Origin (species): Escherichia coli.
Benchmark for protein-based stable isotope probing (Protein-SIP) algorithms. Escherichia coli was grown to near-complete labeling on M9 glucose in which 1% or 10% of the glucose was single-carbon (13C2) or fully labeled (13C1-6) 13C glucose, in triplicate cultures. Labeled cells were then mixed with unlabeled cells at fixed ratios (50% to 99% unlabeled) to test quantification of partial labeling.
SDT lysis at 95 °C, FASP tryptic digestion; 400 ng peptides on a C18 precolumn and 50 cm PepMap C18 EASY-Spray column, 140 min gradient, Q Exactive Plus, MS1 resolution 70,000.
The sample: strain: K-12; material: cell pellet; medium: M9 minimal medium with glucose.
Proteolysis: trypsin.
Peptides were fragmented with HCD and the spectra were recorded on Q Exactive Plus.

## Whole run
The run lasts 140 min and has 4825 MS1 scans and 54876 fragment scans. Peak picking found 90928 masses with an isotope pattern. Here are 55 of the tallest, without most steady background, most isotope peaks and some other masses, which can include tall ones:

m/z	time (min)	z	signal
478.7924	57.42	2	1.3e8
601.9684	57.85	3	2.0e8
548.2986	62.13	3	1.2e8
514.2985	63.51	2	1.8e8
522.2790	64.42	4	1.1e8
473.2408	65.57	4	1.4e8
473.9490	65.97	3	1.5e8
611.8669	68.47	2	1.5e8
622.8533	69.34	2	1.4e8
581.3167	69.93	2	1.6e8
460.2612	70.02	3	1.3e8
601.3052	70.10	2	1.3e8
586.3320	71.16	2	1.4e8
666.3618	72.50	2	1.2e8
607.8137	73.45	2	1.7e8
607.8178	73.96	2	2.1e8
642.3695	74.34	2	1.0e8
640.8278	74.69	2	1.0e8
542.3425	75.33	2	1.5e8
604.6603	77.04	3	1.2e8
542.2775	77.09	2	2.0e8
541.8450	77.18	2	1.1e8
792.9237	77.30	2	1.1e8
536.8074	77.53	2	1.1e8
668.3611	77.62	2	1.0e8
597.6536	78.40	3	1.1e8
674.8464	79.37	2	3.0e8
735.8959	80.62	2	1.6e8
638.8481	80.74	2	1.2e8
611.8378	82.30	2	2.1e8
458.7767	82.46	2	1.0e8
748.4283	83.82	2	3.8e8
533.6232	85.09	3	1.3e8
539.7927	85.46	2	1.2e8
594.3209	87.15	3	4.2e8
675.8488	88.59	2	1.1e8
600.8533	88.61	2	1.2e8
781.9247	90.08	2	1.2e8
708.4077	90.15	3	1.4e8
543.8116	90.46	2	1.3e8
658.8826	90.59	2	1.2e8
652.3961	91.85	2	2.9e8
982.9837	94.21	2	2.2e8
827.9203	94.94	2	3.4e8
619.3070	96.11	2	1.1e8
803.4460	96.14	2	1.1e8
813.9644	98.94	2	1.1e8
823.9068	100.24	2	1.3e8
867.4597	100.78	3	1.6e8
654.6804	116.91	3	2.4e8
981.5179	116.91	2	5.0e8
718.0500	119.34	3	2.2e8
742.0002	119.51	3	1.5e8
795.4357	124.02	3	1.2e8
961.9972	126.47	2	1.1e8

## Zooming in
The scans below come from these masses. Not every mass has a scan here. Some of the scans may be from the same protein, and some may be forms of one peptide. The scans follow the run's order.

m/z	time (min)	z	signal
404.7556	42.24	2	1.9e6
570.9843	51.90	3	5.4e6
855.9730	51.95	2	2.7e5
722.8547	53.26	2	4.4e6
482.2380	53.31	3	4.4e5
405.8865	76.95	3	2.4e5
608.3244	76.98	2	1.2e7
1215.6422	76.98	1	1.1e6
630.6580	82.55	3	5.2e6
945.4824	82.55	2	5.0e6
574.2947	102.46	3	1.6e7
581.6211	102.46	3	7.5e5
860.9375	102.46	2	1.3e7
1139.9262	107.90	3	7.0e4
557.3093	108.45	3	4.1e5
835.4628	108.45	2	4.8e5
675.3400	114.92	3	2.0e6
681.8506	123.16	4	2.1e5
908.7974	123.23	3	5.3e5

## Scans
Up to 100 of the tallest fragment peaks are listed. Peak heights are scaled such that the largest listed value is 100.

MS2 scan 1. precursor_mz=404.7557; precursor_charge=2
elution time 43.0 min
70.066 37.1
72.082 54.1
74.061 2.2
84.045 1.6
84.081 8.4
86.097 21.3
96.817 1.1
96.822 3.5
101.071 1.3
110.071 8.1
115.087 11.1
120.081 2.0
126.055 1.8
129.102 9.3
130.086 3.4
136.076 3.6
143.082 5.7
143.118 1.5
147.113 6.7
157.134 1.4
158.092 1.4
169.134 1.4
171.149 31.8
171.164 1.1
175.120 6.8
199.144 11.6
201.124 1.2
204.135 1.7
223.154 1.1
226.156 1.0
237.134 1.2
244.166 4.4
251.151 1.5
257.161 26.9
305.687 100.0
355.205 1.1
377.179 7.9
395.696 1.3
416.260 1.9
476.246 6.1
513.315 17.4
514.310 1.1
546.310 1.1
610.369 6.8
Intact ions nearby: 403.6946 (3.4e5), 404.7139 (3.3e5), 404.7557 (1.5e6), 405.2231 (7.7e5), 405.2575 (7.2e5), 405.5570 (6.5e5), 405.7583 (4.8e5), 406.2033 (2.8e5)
Proposed peptides:
#1 VVPPAAVR	0.95
Explained peaks:
70.066 → immonium P
72.082 → immonium V
115.087 → internal AA-CO
143.082 → internal AA
158.092 → y1-NH3
171.149 → a2
175.120 → y1
199.144 → b2
257.161 → y5^2+
305.687 → y6^2+
416.260 → y4
513.315 → y5
610.369 → y6

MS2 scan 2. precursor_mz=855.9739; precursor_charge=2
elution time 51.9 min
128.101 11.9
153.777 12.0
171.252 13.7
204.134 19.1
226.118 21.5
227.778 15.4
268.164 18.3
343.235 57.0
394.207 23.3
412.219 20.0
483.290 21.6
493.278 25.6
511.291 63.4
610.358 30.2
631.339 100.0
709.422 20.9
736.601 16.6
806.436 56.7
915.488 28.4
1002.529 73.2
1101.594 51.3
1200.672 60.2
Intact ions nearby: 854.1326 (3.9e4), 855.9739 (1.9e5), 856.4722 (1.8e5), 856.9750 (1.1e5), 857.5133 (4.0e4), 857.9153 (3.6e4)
Proposed peptides:
#1 VPAGSVVVSGNLPSKDGK	0.99
Explained peaks:
204.134 → y2
226.118 → internal PAG
268.164 → b3
394.207 → b5-H2O
412.219 → b5
483.290 → a6
493.278 → b6-H2O
511.291 → b6
610.358 → b7
631.339 → y6
709.422 → b8
806.436 → y17^2+
915.488 → y9
1002.529 → y10
1101.594 → y11
1200.672 → y12

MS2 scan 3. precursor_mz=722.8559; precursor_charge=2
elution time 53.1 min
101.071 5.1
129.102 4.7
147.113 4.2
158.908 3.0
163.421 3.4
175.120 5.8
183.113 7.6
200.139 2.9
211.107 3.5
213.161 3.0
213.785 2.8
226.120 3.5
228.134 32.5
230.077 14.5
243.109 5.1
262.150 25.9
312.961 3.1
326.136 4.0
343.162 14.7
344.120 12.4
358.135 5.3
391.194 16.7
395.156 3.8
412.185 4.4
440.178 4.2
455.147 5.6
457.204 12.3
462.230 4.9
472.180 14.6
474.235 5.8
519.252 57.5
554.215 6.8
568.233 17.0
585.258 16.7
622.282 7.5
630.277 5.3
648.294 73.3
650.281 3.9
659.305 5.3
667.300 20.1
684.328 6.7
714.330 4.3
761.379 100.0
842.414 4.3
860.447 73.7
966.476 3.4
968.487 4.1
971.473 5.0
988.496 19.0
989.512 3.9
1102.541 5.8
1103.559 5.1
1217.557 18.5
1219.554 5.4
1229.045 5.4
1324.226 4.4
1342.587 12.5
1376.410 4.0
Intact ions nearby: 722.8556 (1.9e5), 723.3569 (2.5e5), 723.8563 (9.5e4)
Proposed peptides:
#1 INDNQVIEGAESR	0.99
Explained peaks:
101.071 → immonium Q
175.120 → y1
200.139 → a2
211.107 → b2-NH3
213.161 → internal VI
228.134 → b2
230.077 → internal ND
243.109 → internal NQ
262.150 → y2
326.136 → b3-NH3
343.162 → b3
344.120 → internal NDN
358.135 → internal DNQ
391.194 → y3
440.178 → b4-NH3
457.204 → b4
462.230 → y4
472.180 → internal NDNQ
519.252 → y5
568.233 → b5-NH3
585.258 → b5
630.277 → y6-H2O
648.294 → y6
667.300 → b6-NH3
684.328 → b6
714.330 → prec-NH3^2+
761.379 → y7
860.447 → y8
971.473 → y9-NH3
988.496 → y9
1102.541 → y10
1217.557 → y11

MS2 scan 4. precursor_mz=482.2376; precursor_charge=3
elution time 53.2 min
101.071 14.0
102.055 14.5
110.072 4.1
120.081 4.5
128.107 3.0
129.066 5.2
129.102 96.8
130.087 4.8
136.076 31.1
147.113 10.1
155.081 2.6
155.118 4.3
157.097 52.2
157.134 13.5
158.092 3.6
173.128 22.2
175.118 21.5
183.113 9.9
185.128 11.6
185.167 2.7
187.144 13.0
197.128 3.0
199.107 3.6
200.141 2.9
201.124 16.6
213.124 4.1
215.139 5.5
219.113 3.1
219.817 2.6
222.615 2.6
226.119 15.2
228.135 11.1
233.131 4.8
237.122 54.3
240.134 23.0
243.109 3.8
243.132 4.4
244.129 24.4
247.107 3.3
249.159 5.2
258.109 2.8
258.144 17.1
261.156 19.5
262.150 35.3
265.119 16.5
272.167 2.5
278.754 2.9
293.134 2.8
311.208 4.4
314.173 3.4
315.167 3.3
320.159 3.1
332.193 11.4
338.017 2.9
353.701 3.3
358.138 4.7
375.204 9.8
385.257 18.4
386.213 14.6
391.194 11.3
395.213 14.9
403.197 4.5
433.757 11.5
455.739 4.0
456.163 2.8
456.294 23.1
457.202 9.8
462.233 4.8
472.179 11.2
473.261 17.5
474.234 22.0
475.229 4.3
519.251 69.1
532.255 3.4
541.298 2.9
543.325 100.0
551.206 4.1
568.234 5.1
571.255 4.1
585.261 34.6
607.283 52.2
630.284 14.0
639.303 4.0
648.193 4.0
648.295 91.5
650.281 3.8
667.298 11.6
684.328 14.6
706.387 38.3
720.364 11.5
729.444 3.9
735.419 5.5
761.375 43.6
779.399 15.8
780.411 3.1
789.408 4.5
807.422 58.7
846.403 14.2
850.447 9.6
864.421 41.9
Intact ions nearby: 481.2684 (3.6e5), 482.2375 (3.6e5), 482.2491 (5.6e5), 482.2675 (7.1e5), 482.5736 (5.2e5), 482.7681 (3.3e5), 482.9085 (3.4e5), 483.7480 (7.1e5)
Same neutral mass as scan 3, at another charge and at about the same time. Recurring here: that scan's b6, y1, y2, y3, y4, y5, y6 and y7.
Proposed peptides:
#1 INDNQVIEGAESR	0.99
Explained peaks:
101.071 → immonium Q
102.055 → immonium E
158.092 → y1-NH3
175.118 → y1
200.141 → a2
222.615 → y4-H2O^2+
228.135 → b2
258.109 → internal EGA
262.150 → y2
315.167 → a3
358.138 → internal DNQ
391.194 → y3
457.202 → b4
462.233 → y4
472.179 → internal NDNQ
519.251 → y5
568.234 → b5-NH3
585.261 → b5
630.284 → y6-H2O
648.295 → y6
667.298 → b6-NH3
684.328 → b6
761.375 → y7
779.399 → b7-H2O
Probable second peptide in the scan: GVTYSAPLR [z=2] - b2 157.097, b3 258.144, y3 385.257, y4 456.294, y5 543.325, y6 706.387, b8 789.408

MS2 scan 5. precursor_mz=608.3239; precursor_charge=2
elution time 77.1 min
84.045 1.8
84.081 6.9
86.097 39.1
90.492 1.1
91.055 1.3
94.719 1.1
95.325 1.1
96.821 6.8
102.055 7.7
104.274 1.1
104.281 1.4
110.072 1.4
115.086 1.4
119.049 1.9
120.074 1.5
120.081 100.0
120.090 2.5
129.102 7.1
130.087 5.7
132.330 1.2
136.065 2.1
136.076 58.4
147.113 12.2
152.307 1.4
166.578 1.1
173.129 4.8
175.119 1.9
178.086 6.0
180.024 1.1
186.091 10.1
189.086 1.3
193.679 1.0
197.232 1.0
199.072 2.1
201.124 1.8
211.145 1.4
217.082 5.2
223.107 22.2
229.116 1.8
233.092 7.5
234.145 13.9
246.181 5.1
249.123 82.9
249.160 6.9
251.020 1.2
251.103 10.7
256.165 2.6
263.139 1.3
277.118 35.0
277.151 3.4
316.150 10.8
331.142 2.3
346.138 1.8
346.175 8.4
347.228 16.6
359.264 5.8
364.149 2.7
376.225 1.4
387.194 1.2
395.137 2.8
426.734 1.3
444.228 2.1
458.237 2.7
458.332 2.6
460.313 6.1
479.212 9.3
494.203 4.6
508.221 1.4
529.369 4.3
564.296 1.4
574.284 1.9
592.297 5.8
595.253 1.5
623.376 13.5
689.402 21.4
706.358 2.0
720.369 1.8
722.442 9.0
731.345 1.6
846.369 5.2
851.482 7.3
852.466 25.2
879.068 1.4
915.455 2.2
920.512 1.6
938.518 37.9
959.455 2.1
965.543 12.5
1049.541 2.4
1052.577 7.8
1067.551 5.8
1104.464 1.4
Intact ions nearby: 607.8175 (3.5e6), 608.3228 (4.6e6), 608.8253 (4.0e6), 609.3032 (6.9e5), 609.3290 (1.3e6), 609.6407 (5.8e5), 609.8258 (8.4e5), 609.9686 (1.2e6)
Proposed peptides:
#1 YSLYC[Carbamidomethyl]AVIVK	0.99
Explained peaks:
84.081 → immonium K-NH3
86.097 → immonium L/I
129.102 → y1-H2O
130.087 → y1-NH3
136.076 → immonium Y
147.113 → y1
223.107 → a2
233.092 → b2-H2O
246.181 → y2
251.103 → b2
331.142 → internal C[Carbamidomethyl]AV
346.175 → b3-H2O
359.264 → y3
395.137 → internal YC[Carbamidomethyl]A
426.734 → y7^2+
444.228 → internal C[Carbamidomethyl]AVI
458.332 → y4
494.203 → internal YC[Carbamidomethyl]AV
508.221 → internal LYC[Carbamidomethyl]A
529.369 → y5
689.402 → y6
852.466 → y7
965.543 → y8
1052.577 → y9
Probable second peptide in the scan: FESEVYILSK [z=2] - y2 234.145, b2 277.118, y3 347.228, b3 364.149, y4 460.313, y5 623.376, y6 722.442, y7 851.482, y8 938.518

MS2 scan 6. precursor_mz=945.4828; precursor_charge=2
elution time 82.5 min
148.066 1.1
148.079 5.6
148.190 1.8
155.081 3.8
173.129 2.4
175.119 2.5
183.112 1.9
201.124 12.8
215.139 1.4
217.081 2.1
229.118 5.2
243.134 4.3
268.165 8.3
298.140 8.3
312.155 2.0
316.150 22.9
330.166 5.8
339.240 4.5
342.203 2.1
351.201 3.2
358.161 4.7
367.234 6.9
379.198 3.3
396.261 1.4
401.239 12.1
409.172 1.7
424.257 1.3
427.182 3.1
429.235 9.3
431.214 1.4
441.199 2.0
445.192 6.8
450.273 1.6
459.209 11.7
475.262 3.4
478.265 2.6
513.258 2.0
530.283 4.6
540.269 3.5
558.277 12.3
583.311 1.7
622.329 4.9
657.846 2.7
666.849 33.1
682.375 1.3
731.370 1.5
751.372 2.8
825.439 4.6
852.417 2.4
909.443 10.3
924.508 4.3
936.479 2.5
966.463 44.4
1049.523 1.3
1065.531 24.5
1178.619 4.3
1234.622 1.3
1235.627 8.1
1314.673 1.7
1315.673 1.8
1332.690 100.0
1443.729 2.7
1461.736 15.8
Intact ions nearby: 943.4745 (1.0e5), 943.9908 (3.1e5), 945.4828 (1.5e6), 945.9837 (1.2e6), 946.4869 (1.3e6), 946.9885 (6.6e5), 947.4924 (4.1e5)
Proposed peptides:
#1 VTDIEPGLVGGTEFSNVR	0.99
Explained peaks:
155.081 → internal PG
173.129 → a2
175.119 → y1
183.112 → b2-H2O
201.124 → b2
215.139 → internal IE-CO
217.081 → internal TD
229.118 → internal DI
243.134 → internal IE
268.165 → internal PGL
298.140 → b3-H2O
312.155 → internal TDI-H2O
316.150 → b3
330.166 → internal TDI
358.161 → internal DIE
367.234 → internal PGLV
401.239 → a4
424.257 → internal PGLVG
429.235 → b4
459.209 → internal TDIE
475.262 → y4
530.283 → a5
540.269 → b5-H2O
558.277 → b5
622.329 → y5
657.846 → y13-H2O^2+
666.849 → y13^2+
731.370 → y14^2+
751.372 → y6
825.439 → b8
852.417 → y7
909.443 → y8
924.508 → b9
936.479 → prec-H2O^2+
966.463 → y9
1065.531 → y10
1178.619 → y11
1235.627 → y12
1314.673 → y13-H2O
1315.673 → y13-NH3
1332.690 → y13
1443.729 → y14-H2O
1461.736 → y14

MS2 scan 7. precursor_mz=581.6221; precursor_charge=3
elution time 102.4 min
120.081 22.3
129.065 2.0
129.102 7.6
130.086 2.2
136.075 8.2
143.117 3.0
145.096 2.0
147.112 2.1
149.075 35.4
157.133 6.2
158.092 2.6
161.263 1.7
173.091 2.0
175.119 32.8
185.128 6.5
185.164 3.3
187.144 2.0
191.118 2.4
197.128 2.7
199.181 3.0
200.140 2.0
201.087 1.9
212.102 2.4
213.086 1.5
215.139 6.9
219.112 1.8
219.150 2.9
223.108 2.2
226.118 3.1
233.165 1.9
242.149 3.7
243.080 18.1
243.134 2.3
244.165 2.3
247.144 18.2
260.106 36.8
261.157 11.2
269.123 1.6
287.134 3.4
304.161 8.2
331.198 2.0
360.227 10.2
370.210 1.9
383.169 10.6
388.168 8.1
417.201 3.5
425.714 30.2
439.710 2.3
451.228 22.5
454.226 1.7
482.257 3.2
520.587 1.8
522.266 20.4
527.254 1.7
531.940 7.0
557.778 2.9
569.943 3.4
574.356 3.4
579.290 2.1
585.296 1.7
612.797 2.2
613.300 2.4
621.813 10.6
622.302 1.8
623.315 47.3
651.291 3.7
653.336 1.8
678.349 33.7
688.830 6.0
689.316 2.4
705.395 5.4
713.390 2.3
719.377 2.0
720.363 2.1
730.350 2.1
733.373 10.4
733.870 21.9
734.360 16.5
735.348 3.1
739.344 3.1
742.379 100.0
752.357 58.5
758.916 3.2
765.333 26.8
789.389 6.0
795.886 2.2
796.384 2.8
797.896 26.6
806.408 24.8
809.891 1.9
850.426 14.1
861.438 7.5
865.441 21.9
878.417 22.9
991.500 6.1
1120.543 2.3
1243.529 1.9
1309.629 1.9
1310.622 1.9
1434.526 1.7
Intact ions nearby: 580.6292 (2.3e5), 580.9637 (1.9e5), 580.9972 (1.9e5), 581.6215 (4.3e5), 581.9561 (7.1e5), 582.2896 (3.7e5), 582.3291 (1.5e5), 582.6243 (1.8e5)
Proposed peptides: no reliable match

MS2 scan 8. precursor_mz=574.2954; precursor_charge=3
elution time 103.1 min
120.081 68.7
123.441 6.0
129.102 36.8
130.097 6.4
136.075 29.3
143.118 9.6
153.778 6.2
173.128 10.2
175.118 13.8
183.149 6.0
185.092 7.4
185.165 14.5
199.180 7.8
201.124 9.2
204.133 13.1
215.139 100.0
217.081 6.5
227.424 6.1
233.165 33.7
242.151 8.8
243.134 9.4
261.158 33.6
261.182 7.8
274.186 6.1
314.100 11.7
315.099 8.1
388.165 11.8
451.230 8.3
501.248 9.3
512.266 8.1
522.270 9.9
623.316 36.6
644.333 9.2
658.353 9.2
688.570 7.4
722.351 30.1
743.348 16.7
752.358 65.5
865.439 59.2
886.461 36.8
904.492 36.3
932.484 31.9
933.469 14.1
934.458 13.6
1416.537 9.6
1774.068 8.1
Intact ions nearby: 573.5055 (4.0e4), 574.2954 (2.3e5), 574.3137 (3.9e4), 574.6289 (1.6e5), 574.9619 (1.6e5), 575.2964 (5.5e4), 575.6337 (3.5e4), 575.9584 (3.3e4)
Proposed peptides:
#1 MQQLQNIIETAFER	0.99
Explained peaks:
120.081 → immonium F
175.118 → y1
388.165 → b3
451.230 → y3
501.248 → b4
522.270 → y4
623.316 → y5
658.353 → y11-H2O^2+
743.348 → b6
752.358 → y6
865.439 → y7

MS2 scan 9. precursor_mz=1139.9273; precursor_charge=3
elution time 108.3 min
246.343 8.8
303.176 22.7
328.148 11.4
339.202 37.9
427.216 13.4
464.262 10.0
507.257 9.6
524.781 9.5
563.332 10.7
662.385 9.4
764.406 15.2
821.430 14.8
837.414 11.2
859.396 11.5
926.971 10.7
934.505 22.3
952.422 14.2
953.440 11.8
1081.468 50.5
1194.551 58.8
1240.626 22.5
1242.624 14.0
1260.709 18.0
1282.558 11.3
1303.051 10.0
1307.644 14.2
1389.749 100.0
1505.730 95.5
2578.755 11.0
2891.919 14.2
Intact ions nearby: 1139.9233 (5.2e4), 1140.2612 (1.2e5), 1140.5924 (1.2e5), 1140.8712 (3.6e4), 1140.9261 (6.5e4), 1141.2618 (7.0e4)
Proposed peptides:
#1 NVHLSGGVGIGGVLEPLQANPTIIEDNC[Carbamidomethyl]FIGAR	0.90
Explained peaks:
303.176 → y3
339.202 → internal PLQ
464.262 → b4
524.781 → b12^2+
563.332 → y5
764.406 → b8
821.430 → b9
837.414 → y7
934.505 → b10
952.422 → y8
1081.468 → y9
1194.551 → y10
1242.624 → y23^2+
1260.709 → b14
1307.644 → y11
1389.749 → b15
1505.730 → y13

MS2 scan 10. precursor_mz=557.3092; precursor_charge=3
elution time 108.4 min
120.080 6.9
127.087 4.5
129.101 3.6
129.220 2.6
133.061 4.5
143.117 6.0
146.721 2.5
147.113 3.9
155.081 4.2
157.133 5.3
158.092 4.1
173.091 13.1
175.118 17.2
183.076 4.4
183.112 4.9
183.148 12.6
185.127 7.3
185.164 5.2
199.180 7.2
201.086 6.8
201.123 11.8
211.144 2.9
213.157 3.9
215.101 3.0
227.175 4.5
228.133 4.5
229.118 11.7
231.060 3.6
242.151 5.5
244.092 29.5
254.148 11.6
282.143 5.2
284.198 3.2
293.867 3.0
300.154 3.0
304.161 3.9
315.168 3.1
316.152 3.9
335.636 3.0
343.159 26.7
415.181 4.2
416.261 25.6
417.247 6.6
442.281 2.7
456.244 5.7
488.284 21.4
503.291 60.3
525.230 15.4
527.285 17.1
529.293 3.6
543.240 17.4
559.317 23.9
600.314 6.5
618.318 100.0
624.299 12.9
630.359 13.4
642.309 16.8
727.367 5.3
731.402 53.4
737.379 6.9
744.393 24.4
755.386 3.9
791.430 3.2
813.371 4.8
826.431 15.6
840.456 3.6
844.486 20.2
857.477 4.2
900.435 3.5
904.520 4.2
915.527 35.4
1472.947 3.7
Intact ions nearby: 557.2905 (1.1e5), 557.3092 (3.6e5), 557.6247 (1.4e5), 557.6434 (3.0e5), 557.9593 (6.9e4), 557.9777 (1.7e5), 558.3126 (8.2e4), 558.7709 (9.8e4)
Proposed peptides:
#1 EAVN[Deamidated]QVIALLDSGALR	0.99
Explained peaks:
157.133 → internal IA-CO
158.092 → y1-NH3
173.091 → a2
175.118 → y1
183.076 → b2-H2O
185.127 → internal IA
185.164 → internal VI-CO
199.180 → internal LL-CO
201.086 → b2
201.123 → internal LD-CO
213.157 → internal VI
215.101 → internal VN[Deamidated]
227.175 → internal LL
228.133 → internal QV
229.118 → internal LD
242.151 → internal GAL
244.092 → internal N[Deamidated]Q
282.143 → b3-H2O
284.198 → internal VIA
300.154 → b3
316.152 → internal LDS
343.159 → internal VN[Deamidated]Q
415.181 → b4
416.261 → y4
456.244 → internal N[Deamidated]QVI
503.291 → y5
525.230 → b5-H2O
543.240 → b5
600.314 → y6-H2O
618.318 → y6
624.299 → b6-H2O
642.309 → b6
731.402 → y7
737.379 → b7-H2O
755.386 → b7
826.431 → b8
844.486 → y8
915.527 → y9

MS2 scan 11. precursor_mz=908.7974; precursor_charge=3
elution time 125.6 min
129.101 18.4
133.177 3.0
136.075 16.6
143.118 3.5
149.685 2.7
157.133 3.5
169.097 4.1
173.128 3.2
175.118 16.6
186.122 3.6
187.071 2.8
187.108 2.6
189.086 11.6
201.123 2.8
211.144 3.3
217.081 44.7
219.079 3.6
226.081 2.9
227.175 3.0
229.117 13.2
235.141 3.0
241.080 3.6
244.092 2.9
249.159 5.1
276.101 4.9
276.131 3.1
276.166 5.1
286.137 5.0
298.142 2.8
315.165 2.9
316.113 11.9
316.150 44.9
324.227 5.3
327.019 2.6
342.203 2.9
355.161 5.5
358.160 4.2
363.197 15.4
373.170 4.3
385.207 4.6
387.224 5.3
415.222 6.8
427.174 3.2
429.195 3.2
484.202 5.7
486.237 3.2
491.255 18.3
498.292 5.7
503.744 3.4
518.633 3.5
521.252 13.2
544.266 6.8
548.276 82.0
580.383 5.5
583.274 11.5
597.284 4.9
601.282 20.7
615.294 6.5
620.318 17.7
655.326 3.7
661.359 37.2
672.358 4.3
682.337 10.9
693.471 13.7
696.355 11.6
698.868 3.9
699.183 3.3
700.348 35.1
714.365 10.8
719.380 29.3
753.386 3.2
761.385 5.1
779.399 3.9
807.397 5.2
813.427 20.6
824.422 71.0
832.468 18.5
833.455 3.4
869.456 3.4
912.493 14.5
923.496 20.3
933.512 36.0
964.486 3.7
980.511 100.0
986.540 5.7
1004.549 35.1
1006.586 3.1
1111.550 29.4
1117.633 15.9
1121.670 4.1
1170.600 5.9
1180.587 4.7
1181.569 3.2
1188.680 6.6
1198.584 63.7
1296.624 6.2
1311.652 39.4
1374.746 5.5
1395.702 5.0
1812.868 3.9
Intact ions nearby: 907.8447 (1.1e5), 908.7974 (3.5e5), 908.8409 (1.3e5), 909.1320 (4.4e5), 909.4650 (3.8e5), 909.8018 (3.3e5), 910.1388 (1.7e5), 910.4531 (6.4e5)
Proposed peptides:
#1 SEVVEGVIVEEGSVISMGVYIGQSTR	0.99
Explained peaks:
136.075 → immonium Y
169.097 → internal SV-H2O
173.128 → internal IS-CO
175.118 → y1
187.071 → internal EG
187.108 → internal SV
189.086 → a2
201.123 → internal IS
217.081 → b2
219.079 → internal SM
229.117 → internal EV
276.101 → internal SMG
276.166 → y2
286.137 → internal VEG
298.142 → b3-H2O
316.113 → internal EEG
316.150 → b3
342.203 → internal IVE
358.160 → internal VEE
363.197 → y3
373.170 → internal EGSV
385.207 → internal VVEG
387.224 → a4
415.222 → b4
491.255 → y4
544.266 → b5
548.276 → y5
583.274 → b6-H2O
601.282 → b6
661.359 → y6
672.358 → a7
682.337 → b7-H2O
700.348 → b7
807.397 → y7-NH3
813.427 → b8
824.422 → y7
912.493 → b9
923.496 → y8
980.511 → y9
1111.550 → y10
1181.569 → y11-NH3
1198.584 → y11
1296.624 → b13-H2O
1311.652 → y12
1395.702 → b14-H2O
1812.868 → y17

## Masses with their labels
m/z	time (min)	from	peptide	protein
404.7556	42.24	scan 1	VVPPAAVR	dapD
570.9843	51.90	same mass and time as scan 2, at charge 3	VPAGSVVVSGNLPSKDGK	dapD
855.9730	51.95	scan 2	VPAGSVVVSGNLPSKDGK	dapD
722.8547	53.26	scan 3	INDNQVIEGAESR	dapD
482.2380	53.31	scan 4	INDNQVIEGAESR	dapD
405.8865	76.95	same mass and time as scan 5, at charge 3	YSLYC[Carbamidomethyl]AVIVK	dapD
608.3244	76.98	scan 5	YSLYC[Carbamidomethyl]AVIVK	dapD
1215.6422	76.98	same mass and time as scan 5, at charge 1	YSLYC[Carbamidomethyl]AVIVK	dapD
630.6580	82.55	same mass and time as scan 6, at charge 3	VTDIEPGLVGGTEFSNVR	ydfG
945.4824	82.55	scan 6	VTDIEPGLVGGTEFSNVR	ydfG
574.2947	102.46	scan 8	MQQLQNIIETAFER	dapD
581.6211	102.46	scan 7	unlabelled	-
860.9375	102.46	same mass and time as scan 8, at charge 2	MQQLQNIIETAFER	dapD
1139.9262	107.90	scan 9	NVHLSGGVGIGGVLEPLQANPTIIEDNC[Carbamidomethyl]FIGAR	dapD
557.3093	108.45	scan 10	EAVN[Deamidated]QVIALLDSGALR	dapD
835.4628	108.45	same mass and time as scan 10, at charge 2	EAVN[Deamidated]QVIALLDSGALR	dapD
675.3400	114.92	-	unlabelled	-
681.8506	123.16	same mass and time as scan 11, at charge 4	SEVVEGVIVEEGSVISMGVYIGQSTR	dapD
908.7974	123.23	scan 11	SEVVEGVIVEEGSVISMGVYIGQSTR	dapD

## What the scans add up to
- Scans 1, 2, 3, 4, 5, 8, 9, 10 and 11: 8 peptides of 2,3,4,5-tetrahydropyridine-2,6-dicarboxylate N-succinyltransferase (dapD, P0A9D8). These scans cover residues 1-14, 29-44, 69-81, 105-112, 155-213 and 227-254 of its 274 residues.